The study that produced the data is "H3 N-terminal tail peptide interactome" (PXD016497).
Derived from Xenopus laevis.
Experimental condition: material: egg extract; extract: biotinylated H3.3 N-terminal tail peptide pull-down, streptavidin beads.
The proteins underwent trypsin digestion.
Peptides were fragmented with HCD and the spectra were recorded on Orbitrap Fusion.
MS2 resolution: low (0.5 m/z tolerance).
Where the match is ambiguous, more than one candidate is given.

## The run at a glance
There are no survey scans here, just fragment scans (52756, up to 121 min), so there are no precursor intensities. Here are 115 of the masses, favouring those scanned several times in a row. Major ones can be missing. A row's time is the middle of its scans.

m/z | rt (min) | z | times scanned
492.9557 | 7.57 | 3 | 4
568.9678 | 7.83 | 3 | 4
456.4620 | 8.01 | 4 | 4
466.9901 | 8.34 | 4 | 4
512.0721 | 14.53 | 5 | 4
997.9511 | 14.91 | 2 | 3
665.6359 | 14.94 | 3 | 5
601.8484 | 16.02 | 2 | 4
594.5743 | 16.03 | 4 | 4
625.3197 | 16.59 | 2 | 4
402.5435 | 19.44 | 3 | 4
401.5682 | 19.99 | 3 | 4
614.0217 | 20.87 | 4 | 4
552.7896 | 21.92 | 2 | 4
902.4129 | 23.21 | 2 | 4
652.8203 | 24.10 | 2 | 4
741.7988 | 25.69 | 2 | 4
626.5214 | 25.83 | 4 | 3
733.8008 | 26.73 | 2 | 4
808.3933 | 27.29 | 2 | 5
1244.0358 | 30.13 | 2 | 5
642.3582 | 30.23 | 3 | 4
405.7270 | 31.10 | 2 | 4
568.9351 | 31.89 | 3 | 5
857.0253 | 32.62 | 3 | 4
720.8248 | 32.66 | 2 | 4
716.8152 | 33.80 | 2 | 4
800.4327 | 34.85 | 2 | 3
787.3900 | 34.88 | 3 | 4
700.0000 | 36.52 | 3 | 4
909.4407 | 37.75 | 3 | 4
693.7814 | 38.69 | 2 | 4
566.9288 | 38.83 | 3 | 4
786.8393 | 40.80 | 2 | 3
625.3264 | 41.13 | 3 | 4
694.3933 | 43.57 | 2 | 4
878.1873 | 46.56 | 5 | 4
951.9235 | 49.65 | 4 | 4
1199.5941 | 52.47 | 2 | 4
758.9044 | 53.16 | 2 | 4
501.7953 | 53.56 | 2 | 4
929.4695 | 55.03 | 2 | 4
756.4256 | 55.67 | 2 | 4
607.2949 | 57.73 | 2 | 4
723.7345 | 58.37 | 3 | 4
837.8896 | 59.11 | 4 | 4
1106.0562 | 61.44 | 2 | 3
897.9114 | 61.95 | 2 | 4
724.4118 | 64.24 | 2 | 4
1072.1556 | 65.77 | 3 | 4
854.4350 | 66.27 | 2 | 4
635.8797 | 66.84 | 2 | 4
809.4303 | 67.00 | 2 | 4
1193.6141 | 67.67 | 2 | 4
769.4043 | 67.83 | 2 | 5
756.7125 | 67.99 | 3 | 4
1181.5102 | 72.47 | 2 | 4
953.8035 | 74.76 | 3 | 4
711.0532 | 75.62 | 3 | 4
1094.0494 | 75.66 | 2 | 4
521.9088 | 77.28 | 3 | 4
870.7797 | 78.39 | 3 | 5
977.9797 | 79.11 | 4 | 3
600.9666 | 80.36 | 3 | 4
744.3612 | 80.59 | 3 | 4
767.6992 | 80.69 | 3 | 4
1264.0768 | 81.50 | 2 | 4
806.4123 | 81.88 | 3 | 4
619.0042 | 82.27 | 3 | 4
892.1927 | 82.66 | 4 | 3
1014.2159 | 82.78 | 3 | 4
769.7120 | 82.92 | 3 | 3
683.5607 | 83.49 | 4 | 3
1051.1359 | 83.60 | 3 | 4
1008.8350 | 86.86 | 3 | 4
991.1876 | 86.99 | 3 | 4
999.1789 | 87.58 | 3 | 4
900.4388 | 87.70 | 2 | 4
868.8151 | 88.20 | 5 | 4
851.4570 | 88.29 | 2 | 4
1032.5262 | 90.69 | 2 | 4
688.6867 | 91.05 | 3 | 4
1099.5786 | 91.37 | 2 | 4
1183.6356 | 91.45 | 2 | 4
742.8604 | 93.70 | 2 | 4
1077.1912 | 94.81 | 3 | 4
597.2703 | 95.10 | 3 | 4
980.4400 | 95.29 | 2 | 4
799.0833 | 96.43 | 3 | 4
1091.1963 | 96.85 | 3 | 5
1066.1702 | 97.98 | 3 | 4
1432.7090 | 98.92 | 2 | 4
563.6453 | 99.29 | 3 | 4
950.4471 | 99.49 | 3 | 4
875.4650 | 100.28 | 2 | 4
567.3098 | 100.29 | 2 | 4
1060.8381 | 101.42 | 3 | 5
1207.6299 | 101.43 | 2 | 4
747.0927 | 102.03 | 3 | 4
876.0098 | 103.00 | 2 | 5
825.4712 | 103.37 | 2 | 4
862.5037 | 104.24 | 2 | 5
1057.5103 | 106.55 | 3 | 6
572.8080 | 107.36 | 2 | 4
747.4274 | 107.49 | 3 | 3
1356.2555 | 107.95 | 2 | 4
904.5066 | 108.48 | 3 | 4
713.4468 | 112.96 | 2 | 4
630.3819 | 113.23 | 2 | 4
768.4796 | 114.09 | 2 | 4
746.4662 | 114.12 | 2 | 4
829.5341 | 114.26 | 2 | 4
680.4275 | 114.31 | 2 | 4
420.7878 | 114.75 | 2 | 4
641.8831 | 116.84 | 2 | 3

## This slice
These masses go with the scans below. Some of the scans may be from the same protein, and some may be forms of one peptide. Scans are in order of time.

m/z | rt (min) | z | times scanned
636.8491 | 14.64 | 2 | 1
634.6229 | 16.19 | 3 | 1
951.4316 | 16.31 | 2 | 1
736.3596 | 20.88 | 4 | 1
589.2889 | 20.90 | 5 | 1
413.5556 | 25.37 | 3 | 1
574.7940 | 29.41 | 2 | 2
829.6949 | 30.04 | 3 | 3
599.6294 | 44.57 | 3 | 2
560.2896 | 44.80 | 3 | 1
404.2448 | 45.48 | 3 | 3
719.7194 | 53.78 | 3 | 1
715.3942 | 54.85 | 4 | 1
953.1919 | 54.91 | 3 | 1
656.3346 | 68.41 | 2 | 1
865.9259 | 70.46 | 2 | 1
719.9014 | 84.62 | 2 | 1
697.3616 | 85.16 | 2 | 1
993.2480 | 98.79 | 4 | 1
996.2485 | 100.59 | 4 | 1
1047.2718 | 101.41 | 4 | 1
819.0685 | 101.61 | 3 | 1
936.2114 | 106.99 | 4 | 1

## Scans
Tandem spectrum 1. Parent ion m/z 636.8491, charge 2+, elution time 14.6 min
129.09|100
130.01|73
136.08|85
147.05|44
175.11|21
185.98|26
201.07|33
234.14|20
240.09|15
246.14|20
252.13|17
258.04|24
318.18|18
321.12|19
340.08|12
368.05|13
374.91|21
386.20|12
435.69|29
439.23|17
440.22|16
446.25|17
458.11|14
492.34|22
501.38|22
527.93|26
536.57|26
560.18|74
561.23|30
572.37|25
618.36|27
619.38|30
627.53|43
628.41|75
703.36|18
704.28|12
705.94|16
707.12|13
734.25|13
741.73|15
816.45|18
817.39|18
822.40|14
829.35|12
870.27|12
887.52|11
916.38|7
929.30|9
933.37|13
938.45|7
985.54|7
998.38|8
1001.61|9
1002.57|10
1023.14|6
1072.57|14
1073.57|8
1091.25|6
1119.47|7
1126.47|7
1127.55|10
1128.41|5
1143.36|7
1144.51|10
Peak identities: y1-H2O+ = 129.09, y1+ = 147.05, b2+ = 201.07, y3+ = 318.18, b4-H2O+ = 368.05, b4+ = 386.20, b5-H2O+ = 439.23, y4+ = 446.25, y9++ = 501.38, y11++ = 572.37, precursor-H2O++ = 627.53, y6+ = 703.36, y7+ = 816.45, y8+ = 887.52, b9-NH3+ = 938.45, y9+ = 1001.61, y10+ = 1072.57, y10+ 13C = 1073.57, b11+ = 1126.47
Putative peptide: EAANALKEKGNK, probability 0.99

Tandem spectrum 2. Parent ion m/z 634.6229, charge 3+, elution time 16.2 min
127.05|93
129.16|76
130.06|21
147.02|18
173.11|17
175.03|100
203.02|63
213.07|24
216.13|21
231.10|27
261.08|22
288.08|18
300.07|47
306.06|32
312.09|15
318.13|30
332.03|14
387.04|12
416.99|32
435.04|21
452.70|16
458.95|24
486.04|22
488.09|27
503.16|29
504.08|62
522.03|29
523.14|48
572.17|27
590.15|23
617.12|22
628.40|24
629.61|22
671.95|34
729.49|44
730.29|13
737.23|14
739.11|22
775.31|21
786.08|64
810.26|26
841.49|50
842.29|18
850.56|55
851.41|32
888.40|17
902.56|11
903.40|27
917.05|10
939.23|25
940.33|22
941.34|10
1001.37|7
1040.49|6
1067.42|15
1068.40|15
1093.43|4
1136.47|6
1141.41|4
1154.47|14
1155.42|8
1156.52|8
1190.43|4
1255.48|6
Peak identities: y1+ = 175.03, b2+ = 203.02, b3+ = 332.03, y4+ = 523.14, y11++ = 628.40, y12++ = 671.95, y13++ = 729.49, y6+ = 739.11, y14++ = 786.08, y7+ = 810.26, y15-H2O++ = 841.49, y15++ = 850.56, y8+ = 939.23, y9+ = 1067.42, y10-H2O+ = 1136.47, y10+ = 1154.47, y10+ 13C = 1155.42, y11+ = 1255.48
Putative peptide: AMELDSTSKEATDGYQR, probability 0.99

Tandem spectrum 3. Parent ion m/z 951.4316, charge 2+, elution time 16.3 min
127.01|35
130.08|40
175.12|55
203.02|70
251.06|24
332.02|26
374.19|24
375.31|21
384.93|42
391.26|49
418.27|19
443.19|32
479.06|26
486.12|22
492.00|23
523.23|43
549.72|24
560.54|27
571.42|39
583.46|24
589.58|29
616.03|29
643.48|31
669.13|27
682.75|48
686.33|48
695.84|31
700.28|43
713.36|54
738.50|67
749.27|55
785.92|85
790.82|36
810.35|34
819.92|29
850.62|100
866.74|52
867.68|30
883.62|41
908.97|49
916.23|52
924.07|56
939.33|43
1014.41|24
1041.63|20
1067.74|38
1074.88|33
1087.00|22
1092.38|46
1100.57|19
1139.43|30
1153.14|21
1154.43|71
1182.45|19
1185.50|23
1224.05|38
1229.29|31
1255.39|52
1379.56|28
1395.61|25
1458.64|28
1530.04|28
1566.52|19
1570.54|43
The same neutral mass as scan 2, in a different charge state and at about the same time. The peaks in common include that scan's y1+, y4+, y7+, y8+, y10+, y11+, y14++ and y15++.
Peak identities: y1+ = 175.12, b2+ = 203.02, b3+ = 332.02, y4+ = 523.23, y14++ = 785.92, y7+ = 810.35, y15++ = 850.62, y8+ = 939.33, b10+ = 1092.38, y10+ = 1154.43, y11+ = 1255.39, b13+ = 1379.56, y14+ = 1570.54
Putative peptide: AMELDSTSKEATDGYQR, probability 0.99

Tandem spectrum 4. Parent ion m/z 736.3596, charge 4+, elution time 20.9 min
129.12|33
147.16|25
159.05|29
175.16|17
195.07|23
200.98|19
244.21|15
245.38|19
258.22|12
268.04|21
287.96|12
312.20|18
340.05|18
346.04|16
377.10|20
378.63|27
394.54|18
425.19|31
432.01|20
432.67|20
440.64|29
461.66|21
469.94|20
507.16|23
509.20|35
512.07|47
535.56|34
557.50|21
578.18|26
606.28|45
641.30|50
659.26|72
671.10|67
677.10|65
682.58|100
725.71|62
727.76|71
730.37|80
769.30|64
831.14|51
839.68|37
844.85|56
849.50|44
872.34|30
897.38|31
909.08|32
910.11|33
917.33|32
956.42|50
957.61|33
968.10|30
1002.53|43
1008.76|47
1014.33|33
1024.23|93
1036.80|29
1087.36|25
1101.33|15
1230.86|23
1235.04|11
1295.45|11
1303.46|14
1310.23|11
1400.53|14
Peak identities: y1+ = 175.16, y2+ = 312.20, y3+ = 425.19, y8++ = 507.16, b8++ = 509.20, y4+ = 512.07, b15+++ = 606.28, y5+ or b5+ = 641.30, b17+++ = 682.58, y6+ = 769.30, b14++ = 844.85, y7+ = 897.38, b15++ = 909.08, b18++ = 1087.36
Putative peptide: LIREEYGRLHGFSEENDQQESLHR, probability 0.99

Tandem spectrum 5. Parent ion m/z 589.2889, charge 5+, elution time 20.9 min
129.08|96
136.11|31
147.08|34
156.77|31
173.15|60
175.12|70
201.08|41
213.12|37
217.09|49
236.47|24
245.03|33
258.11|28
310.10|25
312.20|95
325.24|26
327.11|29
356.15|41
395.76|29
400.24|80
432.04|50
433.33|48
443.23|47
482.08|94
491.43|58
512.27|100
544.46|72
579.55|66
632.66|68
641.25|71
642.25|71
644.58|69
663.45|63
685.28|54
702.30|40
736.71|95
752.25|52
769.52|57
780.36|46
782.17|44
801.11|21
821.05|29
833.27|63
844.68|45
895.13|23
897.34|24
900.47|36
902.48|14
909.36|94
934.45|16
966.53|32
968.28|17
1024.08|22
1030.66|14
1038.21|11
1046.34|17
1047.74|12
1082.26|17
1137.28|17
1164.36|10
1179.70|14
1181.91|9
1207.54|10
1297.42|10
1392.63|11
The same neutral mass as scan 4, at another charge and at about the same time. The peaks in common include scan 4's b14++, b15++, y1+, y2+, y6+ and y7+.
Peak identities: immonium Y = 136.11, y2++ = 156.77, y1+ = 175.12, y3++ = 213.12, y2+ = 312.20, y12+++ or b12+++ = 491.43, y4+ or b4+ = 512.27, y5+ or b5+ = 641.25, b16+++ = 644.58, b12++ or y12++ = 736.71, y6+ = 769.52, b13++ = 780.36, b14++ = 844.68, y7+ = 897.34, b15++ = 909.36
Putative peptide: LIREEYGRLHGFSEENDQQESLHR, probability 0.99

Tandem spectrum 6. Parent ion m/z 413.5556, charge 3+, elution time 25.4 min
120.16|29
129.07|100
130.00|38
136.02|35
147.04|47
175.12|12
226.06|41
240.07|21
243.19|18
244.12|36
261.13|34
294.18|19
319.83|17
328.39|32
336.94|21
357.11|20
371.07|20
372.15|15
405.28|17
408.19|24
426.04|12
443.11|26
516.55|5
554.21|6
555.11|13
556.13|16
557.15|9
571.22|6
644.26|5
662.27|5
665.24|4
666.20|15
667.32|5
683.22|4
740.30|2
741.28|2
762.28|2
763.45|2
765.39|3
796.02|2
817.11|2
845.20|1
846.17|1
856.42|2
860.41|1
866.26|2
Peak identities: immonium F = 120.16, y1-H2O+ = 129.07, y1+ = 147.04, b2-NH3+ = 226.06, b2+ = 243.19, y2-NH3+ = 244.12, y2+ = 261.13, y3+ = 408.19, b4+ = 443.11, y4+ = 555.11, b5+ = 556.13, y5+ = 683.22
Putative peptide: NKEAIQFFNK, probability 0.99

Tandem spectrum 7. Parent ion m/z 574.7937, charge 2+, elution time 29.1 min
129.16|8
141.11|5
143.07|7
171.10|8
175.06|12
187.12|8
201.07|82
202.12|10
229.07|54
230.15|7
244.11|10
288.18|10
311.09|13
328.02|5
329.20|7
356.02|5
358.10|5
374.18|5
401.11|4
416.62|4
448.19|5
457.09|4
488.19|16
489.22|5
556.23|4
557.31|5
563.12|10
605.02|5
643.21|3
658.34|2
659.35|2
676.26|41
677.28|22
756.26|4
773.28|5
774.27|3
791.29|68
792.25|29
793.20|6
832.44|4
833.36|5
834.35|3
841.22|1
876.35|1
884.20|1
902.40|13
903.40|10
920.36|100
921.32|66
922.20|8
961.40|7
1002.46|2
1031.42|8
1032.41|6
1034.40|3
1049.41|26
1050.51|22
Peak identities: y1+ = 175.06, a2+ = 201.07, b2+ = 229.07, y2+ = 288.18, b3+ = 358.10, y3+ = 401.11, y4+ = 488.19, y4+ 13C = 489.22, b5-H2O+ = 556.23, y5-H2O+ = 557.31, b6-H2O+ = 643.21, y6-H2O+ = 658.34, y6-NH3+ = 659.35, y6+ = 676.26, y6+ 13C = 677.28, y7-H2O+ = 773.28, y7+ = 791.29, y7+ 13C = 792.25, a8+ = 833.36, y8-H2O+ = 902.40, y8+ = 920.36, y8+ 13C = 921.32, y9-H2O+ = 1031.42, y9+ = 1049.41
Putative peptide: VEEDTSSILR, probability 0.99

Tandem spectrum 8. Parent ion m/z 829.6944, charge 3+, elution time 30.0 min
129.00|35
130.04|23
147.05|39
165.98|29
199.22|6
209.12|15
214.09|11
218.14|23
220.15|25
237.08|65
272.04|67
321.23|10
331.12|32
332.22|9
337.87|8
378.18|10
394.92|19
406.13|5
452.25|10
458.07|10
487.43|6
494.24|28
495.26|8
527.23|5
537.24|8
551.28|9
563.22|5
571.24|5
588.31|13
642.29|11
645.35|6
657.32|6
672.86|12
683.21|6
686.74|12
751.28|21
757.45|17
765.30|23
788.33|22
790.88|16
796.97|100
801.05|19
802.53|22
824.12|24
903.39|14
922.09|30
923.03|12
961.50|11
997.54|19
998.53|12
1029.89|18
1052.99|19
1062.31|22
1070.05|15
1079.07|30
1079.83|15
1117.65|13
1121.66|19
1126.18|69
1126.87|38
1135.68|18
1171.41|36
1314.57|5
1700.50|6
Peak identities: no ion series assigned
Putative peptide: no peptide assigned

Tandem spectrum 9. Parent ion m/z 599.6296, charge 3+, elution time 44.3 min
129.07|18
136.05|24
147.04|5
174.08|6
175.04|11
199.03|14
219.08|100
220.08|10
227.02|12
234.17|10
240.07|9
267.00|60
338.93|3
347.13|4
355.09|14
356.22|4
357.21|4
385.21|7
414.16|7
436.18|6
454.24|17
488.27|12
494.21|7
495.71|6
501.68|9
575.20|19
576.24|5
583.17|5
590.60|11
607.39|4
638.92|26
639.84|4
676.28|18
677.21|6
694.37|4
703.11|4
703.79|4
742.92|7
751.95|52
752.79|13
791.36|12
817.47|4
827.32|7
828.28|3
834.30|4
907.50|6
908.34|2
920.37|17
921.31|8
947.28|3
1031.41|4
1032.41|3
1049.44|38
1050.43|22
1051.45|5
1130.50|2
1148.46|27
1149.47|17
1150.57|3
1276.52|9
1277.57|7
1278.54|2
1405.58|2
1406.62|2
Compared with scan 7, the neutral mass is about 648.29 Da heavier. Shared peaks include scan 7's y1+, y4+, y6+, y7+, y8+ and y9+.
Peak identities: immonium Y = 136.05, y1+ = 175.04, a2+ = 267.00, y4+ = 488.27, y13+++ = 501.68, y5+ or y10++ = 575.20, y11++ = 638.92, y6+ = 676.28, y6+ 13C = 677.21, y12-H2O++ = 694.37, y12++ = 703.79, y13-H2O++ = 742.92, y13++ = 751.95, y7+ = 791.36, y14++ = 817.47, y8+ = 920.37, y8+ 13C = 921.31, y9-H2O+ = 1031.41, y9+ = 1049.44, y9+ 13C = 1050.43, y10-H2O+ = 1130.50, y10+ = 1148.46, y10+ 13C = 1149.47, y11+ = 1276.52, y11+ 13C = 1277.57, y12+ = 1405.58, y12+ 13C = 1406.62
Putative peptide: YMPEKVEEDTSSILR, probability 0.99

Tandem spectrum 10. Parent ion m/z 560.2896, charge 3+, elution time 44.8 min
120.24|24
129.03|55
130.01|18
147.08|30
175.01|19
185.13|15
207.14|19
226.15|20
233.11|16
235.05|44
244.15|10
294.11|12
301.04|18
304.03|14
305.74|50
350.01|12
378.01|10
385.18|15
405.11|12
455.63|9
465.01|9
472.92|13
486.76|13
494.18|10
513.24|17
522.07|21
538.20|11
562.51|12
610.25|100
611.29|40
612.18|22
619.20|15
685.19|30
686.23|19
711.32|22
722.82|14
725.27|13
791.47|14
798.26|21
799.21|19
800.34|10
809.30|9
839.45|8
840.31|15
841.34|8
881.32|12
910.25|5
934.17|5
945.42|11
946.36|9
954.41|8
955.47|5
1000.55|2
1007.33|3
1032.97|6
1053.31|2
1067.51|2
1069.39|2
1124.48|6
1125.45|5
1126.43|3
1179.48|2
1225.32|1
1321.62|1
Peak identities: y1+ = 175.01, a2+ = 207.14, b4++ = 233.11, b2+ = 235.05, y5++ = 305.74, b3+ = 350.01, y3+ = 385.18, b4+ = 465.01, y4+ = 513.24, y5+ = 610.25, y5+ 13C = 611.29, y6+ = 711.32, y12++ = 722.82, b6+ = 725.27, y13++ = 791.47, y7+ = 839.45, b7+ = 840.31, b7+ 13C = 841.34, y8+ = 954.41, y8+ 13C = 955.47, y9+ = 1067.51, b9+ = 1069.39
Putative peptide: PHDDFIDKTPQLPR, probability 0.99

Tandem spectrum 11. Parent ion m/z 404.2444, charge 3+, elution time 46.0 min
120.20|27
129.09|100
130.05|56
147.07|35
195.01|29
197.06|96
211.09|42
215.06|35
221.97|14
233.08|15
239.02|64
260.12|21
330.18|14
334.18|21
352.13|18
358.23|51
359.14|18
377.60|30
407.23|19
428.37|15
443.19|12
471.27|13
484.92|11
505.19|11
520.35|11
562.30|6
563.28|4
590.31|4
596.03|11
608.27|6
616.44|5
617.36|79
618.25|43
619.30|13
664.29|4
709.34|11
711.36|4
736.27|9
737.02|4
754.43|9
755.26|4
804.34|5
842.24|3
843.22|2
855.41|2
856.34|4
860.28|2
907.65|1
Peak identities: immonium F = 120.20, y1-H2O+ = 129.09, y1+ = 147.07, a2+ = 215.06, y2+ = 260.12, y6++ = 377.60, y3+ = 407.23, y7++ = 428.37, y8++ = 484.92, y4+ = 520.35, y5+ = 617.36, y6+ = 754.43, y6+ 13C = 755.26, b7+ = 804.34, y7+ = 855.41
Putative peptide: EIITHPLFIK, probability 0.99

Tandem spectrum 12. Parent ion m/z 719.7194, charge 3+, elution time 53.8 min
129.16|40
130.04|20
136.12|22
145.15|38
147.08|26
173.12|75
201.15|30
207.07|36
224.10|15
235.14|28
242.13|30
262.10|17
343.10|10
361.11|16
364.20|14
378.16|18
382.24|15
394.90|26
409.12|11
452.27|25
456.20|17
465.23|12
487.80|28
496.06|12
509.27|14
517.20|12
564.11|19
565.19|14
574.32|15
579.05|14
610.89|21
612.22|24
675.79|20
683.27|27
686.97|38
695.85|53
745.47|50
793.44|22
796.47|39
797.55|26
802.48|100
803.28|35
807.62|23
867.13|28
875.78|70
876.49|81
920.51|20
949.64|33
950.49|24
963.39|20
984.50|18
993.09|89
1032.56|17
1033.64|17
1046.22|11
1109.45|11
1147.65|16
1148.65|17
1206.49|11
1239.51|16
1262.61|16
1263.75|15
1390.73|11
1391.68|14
Peak identities: y1-H2O+ = 129.16, a2+ = 145.15, y1+ = 147.08, b2+ = 173.12, b3-H2O+ = 242.13, y4+ = 456.20, y9++ = 517.20, y10++ = 574.32, y5+ = 612.22, y6+ = 683.27, y12-H2O++ = 686.97, y12++ = 695.85, y13++ = 745.47, y14-H2O++ = 793.44, y7+ = 796.47, y14++ = 802.48, y15++ = 875.78, y16++ = 949.64, y17++ = 993.09, y9+ = 1032.56, y10+ = 1147.65, y11+ or b11+ = 1262.61, y12+ = 1390.73
Putative peptide: ATSFFNVQDDHVIARPLVK, probability 0.99

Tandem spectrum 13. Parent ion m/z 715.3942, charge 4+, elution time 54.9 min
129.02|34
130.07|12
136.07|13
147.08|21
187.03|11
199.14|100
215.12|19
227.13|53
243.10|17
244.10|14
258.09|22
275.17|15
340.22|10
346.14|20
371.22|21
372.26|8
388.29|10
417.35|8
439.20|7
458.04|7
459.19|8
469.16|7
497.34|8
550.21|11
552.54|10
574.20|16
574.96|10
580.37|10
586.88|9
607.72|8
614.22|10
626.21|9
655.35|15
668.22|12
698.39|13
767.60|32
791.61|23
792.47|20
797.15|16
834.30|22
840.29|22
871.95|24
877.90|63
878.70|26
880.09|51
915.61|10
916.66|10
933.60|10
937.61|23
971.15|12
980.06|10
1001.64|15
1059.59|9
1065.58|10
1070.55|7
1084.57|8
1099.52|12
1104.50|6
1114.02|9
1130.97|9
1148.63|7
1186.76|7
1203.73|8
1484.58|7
Peak identities: y1-H2O+ = 129.02, y1+ = 147.08, a2+ = 199.14, b2+ = 227.13, y2-NH3+ = 258.09, y2+ = 275.17, b3+ = 340.22, y3+ = 346.14, y4+ = 459.19, b4+ = 469.16, b9++ = 550.21, b5-NH3+ = 580.37, y6+ = 655.35, y18+++ = 668.22, b12++ = 698.39, y14++ = 767.60, y21+++ = 797.15, y22+++ = 840.29, y23+++ = 877.90, y16++ = 880.09, b16-H2O++ or y24+++ = 915.61, y17++ = 937.61, y18++ = 1001.64, y19++ = 1065.58, b9+ = 1099.52, y20++ = 1130.97
Putative peptide: LILEQMQKDPQALSDHLKNPVIAQK picked at isotope +1, probability 0.85

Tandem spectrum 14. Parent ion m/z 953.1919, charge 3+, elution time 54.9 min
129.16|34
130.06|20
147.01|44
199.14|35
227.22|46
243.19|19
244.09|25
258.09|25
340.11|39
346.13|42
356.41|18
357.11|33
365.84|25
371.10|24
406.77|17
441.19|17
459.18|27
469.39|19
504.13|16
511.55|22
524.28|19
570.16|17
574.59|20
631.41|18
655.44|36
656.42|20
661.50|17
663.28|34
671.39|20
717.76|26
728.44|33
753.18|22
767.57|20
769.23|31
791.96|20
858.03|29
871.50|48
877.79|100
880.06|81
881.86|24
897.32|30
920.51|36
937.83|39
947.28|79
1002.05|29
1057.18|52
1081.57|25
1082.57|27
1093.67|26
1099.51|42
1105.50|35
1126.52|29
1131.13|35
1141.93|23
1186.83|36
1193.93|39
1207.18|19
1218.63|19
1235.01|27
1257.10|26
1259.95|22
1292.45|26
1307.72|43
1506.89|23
Peak identities: y1-H2O+ = 129.16, y1+ = 147.01, a2+ = 199.14, b2+ = 227.22, y2-NH3+ = 258.09, b3+ = 340.11, y3+ = 346.13, y4-H2O+ or a4+ = 441.19, y4+ = 459.18, b4+ = 469.39, y10++ = 574.59, y6+ = 655.44, y6+ 13C = 656.42, b11++ = 663.28, b6+ = 728.44, y14++ or b20+++ = 767.57, y7+ = 769.23, y23+++ = 877.79, y16++ = 880.06, y8+ = 897.32, y17++ = 937.83, precursor-H2O+++ = 947.28, y18++ = 1002.05, b9-H2O+ = 1081.57, b9-NH3+ = 1082.57, b9+ = 1099.51, y20++ = 1131.13, b22++ = 1257.10, y22++ = 1259.95, b23++ = 1292.45
Putative peptide: LILEQMQKDPQALSDHLKNPVIAQK, probability 0.99

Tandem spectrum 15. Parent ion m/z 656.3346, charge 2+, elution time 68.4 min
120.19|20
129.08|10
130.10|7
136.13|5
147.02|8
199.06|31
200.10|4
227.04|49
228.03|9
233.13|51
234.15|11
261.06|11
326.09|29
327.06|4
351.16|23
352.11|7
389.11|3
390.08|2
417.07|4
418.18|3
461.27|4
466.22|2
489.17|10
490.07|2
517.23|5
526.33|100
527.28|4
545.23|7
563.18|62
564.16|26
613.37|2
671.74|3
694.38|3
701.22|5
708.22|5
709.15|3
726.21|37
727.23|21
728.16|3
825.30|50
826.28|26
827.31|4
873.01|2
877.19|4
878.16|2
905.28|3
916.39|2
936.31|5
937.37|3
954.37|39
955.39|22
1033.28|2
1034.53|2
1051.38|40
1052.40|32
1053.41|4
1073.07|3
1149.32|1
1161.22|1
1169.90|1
Peak identities: y1-H2O+ = 129.08, immonium Y = 136.13, y1+ = 147.02, a2+ = 233.13, b2+ = 261.06, y3+ = 351.16, y3+ 13C = 352.11, y4+ = 466.22, y9++ = 526.33, y5-H2O+ = 545.23, y5+ = 563.18, y5+ 13C = 564.16, y6-H2O+ = 708.22, y6+ = 726.21, y6+ 13C = 727.23, y7+ = 825.30, y7+ 13C = 826.28, y8-H2O+ = 936.31, y8+ = 954.37, y8+ 13C = 955.39, y9+ = 1051.38, y9+ 13C = 1052.40
Putative peptide: FLPEVYPDGFK, probability 0.99

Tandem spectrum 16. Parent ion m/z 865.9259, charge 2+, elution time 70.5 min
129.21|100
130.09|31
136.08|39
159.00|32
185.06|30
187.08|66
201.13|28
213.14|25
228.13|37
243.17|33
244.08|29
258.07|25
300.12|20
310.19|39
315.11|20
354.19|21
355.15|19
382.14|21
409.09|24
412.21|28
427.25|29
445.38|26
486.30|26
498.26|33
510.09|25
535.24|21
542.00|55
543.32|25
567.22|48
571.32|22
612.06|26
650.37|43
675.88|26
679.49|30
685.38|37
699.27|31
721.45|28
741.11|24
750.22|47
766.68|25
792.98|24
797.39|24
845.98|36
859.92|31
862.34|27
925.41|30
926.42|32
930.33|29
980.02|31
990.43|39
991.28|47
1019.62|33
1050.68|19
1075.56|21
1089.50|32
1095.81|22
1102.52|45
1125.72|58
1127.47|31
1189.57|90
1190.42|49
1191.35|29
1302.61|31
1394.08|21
Peak identities: immonium Y = 136.08, a2+ = 159.00, b2+ = 187.08, b3+ = 258.07, y2+ = 310.19, b4+ = 315.11, y3+ = 409.09, b5-NH3+ = 412.21, y8-H2O++ = 486.30, y5+ = 567.22, y9+ = 1102.52, y10+ = 1189.57, y10+ 13C = 1190.42, y11+ = 1302.61
Putative peptide: DAAGNLSIQFM(+15.99)GTVYK, probability 0.99

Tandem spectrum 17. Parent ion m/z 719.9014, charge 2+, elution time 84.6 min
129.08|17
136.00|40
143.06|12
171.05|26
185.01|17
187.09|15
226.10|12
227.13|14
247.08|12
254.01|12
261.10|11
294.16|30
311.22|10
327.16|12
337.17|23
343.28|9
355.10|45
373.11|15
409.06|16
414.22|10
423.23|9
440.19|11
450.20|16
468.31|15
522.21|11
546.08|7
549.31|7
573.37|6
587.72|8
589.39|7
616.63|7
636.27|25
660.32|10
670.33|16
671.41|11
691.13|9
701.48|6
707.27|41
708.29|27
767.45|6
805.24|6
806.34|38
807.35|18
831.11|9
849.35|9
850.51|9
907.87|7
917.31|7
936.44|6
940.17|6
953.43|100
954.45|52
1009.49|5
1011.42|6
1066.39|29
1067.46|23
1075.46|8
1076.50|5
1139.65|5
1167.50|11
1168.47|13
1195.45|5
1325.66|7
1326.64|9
Peak identities: y1-H2O+ = 129.08, a2+ = 143.06, b2+ = 171.05, b3-H2O+ = 254.01, y2+ = 294.16, b4-H2O+ = 355.10, b4+ = 373.11, y3+ = 409.06, y8-H2O++ or b5-H2O+ = 468.31, y4+ = 522.21, y5+ = 636.27, y6+ = 707.27, y7+ = 806.34, y7+ 13C = 807.35, b9+ = 917.31, y8-NH3+ = 936.44, y8+ = 953.43, y8+ 13C = 954.45, y9+ = 1066.39, y9+ 13C = 1067.46, y10+ = 1167.50, y12+ = 1325.66
Putative peptide: LGTTIFVANLDFK, probability 0.99

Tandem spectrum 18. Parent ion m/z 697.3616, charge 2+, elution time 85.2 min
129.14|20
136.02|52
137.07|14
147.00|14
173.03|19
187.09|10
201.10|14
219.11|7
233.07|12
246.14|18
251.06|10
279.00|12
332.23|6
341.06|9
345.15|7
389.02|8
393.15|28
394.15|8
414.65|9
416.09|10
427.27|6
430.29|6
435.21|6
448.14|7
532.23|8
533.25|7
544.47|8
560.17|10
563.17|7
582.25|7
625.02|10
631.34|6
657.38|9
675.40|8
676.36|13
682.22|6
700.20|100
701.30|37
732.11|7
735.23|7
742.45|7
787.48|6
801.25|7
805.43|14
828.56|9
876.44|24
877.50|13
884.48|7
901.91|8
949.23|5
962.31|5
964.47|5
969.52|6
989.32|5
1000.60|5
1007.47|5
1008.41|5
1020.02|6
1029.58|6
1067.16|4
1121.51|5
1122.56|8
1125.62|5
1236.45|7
Peak identities: no ion series assigned
Putative peptide: unknown

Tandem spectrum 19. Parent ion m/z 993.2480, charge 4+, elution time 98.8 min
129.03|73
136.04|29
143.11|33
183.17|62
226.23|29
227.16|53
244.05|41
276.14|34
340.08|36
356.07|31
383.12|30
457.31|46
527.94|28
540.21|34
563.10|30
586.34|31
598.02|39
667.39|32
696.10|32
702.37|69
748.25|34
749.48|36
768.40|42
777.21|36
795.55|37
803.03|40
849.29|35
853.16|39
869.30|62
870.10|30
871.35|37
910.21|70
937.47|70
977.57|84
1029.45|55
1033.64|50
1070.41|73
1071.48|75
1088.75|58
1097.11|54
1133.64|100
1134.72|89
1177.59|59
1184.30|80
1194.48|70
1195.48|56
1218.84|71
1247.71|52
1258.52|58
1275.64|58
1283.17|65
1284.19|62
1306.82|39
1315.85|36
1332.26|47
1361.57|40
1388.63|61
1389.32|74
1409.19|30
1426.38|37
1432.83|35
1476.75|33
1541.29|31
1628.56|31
Peak identities: y1-H2O+ = 129.03, b2-H2O+ = 226.23, b2+ = 244.05, y3+ = 383.12, b11++ = 598.02, b15++ = 803.03, b9+ = 937.47, y16++ = 977.57, y8+ = 1029.45, y19++ = 1133.64, b11+ = 1194.48, b11+ 13C = 1195.48, y21++ = 1218.84, y22++ = 1283.17, y24++ = 1388.63
Putative peptide: SRGMGTVTFEQPIEAVQAISMFNGQFLFDRPMHVK picked at isotope +1, probability 0.85

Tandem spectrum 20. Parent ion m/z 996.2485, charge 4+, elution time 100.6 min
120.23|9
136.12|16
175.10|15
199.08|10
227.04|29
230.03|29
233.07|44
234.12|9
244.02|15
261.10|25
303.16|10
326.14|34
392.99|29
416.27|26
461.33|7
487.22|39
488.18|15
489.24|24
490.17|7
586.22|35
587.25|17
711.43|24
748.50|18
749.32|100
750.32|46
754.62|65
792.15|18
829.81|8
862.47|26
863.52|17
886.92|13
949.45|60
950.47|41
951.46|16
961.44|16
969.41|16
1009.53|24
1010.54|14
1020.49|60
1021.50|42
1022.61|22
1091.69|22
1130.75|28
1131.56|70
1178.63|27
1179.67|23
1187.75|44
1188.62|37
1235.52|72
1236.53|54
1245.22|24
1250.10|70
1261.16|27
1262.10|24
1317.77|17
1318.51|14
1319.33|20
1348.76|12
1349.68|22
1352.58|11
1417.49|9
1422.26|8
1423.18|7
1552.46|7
Peak identities: immonium Y = 136.12, y1+ = 175.10, a2+ = 233.07, b2+ = 261.10, y2+ = 303.16, y3+ = 416.27, y4+ or b4+ = 487.22, b5+ or y5+ = 586.22, y6+ or b6+ = 749.32, y7+ = 862.47, y7+ 13C = 863.52, y8+ = 949.45, y8+ 13C = 950.47, b8+ = 961.44, y9+ = 1020.49, y9+ 13C = 1021.50, y11+ = 1178.63, y11+ 13C = 1179.67, y12+ = 1235.52, y12+ 13C = 1236.53, b22++ = 1261.16, b23++ = 1317.77, y13+ = 1348.76, b29-NH3++ = 1552.46
Putative peptide: FLPEVYPDGFKGHTLSCEEQNELIGSAASIYVALQR, probability 0.99

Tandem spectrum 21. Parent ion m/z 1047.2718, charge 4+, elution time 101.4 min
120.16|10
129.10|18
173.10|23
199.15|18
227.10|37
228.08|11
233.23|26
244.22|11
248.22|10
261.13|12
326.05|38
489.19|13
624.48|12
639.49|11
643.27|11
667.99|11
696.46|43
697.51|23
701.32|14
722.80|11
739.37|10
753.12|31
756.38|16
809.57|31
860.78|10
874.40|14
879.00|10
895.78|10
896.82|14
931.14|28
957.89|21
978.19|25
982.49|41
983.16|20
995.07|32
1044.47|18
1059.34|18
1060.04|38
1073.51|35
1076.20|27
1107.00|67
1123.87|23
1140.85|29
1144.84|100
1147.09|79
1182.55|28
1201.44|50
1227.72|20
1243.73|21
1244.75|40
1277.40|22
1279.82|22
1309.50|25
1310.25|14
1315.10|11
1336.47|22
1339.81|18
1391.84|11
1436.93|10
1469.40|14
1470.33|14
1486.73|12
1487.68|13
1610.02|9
Peak identities: immonium F = 120.16, a2+ = 233.23, b2+ = 261.13, y11++ = 624.48, y5+ = 643.27, y12++ = 667.99, y13++ = 696.46, y14++ = 753.12, y15++ = 809.57, y17++ = 931.14, y18++ = 995.07, y19++ = 1060.04, y29+++ = 1076.20, y35+++ = 1309.50, y13+ = 1391.84, b26++ = 1470.33, b13+ = 1487.68
Putative peptide: FLPEVYPDGFKGHTLSC(+47.98)EEQNELIGSAASIYVALQRR, probability 0.30

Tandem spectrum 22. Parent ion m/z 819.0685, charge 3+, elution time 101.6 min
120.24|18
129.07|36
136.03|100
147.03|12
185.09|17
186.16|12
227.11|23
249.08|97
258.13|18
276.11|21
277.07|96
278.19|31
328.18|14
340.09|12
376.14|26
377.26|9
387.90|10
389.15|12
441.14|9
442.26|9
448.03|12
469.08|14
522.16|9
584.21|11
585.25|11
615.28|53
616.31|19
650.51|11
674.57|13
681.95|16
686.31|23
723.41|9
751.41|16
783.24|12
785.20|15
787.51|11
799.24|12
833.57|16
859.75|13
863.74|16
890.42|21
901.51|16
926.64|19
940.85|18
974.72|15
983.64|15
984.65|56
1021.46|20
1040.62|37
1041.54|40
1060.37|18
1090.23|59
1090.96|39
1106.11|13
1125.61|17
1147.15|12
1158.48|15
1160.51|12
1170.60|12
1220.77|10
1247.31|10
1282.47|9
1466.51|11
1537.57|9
Peak identities: y1-H2O+ = 129.07, immonium Y = 136.03, y1+ = 147.03, a2+ = 249.08, y2-H2O+ = 258.13, y2+ = 276.11, b2+ = 277.07, b3+ = 376.14, b3+ 13C = 377.26, y3+ = 389.15, y5+ = 615.28, y5+ 13C = 616.31, y12-H2O++ = 681.95, y6+ = 686.31, b13++ = 783.24, y8+ = 890.42, y16++ = 926.64, y9+ = 1021.46, y18++ = 1040.62, y19++ = 1090.23, b19++ = 1090.96
Putative peptide: YLVLDEADRMLDMGFAPEIEK, probability 0.99

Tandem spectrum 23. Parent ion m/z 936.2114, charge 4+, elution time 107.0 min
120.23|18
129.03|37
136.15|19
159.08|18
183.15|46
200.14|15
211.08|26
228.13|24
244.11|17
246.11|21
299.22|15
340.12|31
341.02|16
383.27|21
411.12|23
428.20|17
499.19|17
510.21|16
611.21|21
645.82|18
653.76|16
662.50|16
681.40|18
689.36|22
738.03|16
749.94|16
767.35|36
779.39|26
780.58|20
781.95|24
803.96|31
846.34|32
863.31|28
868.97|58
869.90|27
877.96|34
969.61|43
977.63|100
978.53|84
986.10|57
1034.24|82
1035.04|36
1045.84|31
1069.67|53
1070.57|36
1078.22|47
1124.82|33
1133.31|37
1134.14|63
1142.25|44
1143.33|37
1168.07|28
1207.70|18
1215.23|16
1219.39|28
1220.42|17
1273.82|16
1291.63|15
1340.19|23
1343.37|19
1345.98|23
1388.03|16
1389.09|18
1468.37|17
Peak identities: immonium F = 120.23, y1-H2O+ = 129.03, y2-H2O+ = 228.13, b3-H2O+ = 244.11, y2+ = 246.11, y3+ = 383.27, y5+ = 611.21, y12++ = 738.03, y6+ = 767.35, y16++ = 977.63, y17++ = 1034.24, y18++ = 1069.67, y19++ = 1133.31, b24-H2O++ = 1291.63, y24++ = 1388.03
Putative peptide: GM(+15.99)GTVTFEQPIEAVQAISMFNGQFLFDRPMHVK, probability 0.90

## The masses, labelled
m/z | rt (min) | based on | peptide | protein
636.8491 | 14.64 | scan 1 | EAANALKEKGNK | stip1
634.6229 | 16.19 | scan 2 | AMELDSTSKEATDGYQR | stip1
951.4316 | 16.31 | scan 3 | AMELDSTSKEATDGYQR | stip1
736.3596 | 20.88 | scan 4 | LIREEYGRLHGFSEENDQQESLHR | eif2b2.L
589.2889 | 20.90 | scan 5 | LIREEYGRLHGFSEENDQQESLHR | eif2b2.L
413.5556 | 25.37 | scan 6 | NKEAIQFFNK | stip1
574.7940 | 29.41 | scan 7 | VEEDTSSILR | pcca.L
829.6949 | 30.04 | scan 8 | no label | -
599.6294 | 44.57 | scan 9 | YMPEKVEEDTSSILR | pcca.L
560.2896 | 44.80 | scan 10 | PHDDFIDKTPQLPR | myef2.L
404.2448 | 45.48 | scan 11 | EIITHPLFIK | pcca.L
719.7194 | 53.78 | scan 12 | ATSFFNVQDDHVIARPLVK | ddx4
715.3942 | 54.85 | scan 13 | LILEQMQKDPQALSDHLKNPVIAQK picked at isotope +1 | stip1
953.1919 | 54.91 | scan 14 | LILEQMQKDPQALSDHLKNPVIAQK | stip1
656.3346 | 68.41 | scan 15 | FLPEVYPDGFK | pcca.L
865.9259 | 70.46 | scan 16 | DAAGNLSIQFM(+15.99)GTVYK | pcca.L
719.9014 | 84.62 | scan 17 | LGTTIFVANLDFK | myef2.L
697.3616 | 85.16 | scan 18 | no label | -
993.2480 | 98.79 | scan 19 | SRGMGTVTFEQPIEAVQAISMFNGQFLFDRPMHVK picked at isotope +1 | myef2.L
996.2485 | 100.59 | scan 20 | FLPEVYPDGFKGHTLSCEEQNELIGSAASIYVALQR | pcca.L
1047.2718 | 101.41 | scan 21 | FLPEVYPDGFKGHTLSC(+47.98)EEQNELIGSAASIYVALQRR (only a guess) | pcca.L, if the peptide is right
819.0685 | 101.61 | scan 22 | YLVLDEADRMLDMGFAPEIEK | ddx4
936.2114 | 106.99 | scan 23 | GM(+15.99)GTVTFEQPIEAVQAISMFNGQFLFDRPMHVK | myef2.L

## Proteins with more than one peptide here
- Scans 1, 2, 3, 6, 13 and 14: 4 peptides of Stress-induced-phosphoprotein 1 (stip1, Q7ZWU1). These scans cover residues 2-13, 316-325, 454-470 and 506-530 of its 543 residues.
- Scans 7, 9, 11, 15, 16 and 20: 6 peptides of Propionyl-CoA carboxylase alpha chain, mitochondrial (pcca.L, A0A1L8HH71). These scans cover residues 483-492, 499-534, 616-631 and 645-659 of its 724 residues. Scan 21 may belong here too.
- Scans 10, 17, 19 and 23: 4 peptides of MGC131089 protein (myef2.L, Q32NK0). These scans cover residues 263-275, 304-338 and 345-358 of its 673 residues.
- Scans 12 and 22: 2 peptides of Probable ATP-dependent RNA helicase DDX4 (ddx4, Q91372). These scans cover residues 428-448 and 626-644 of its 700 residues.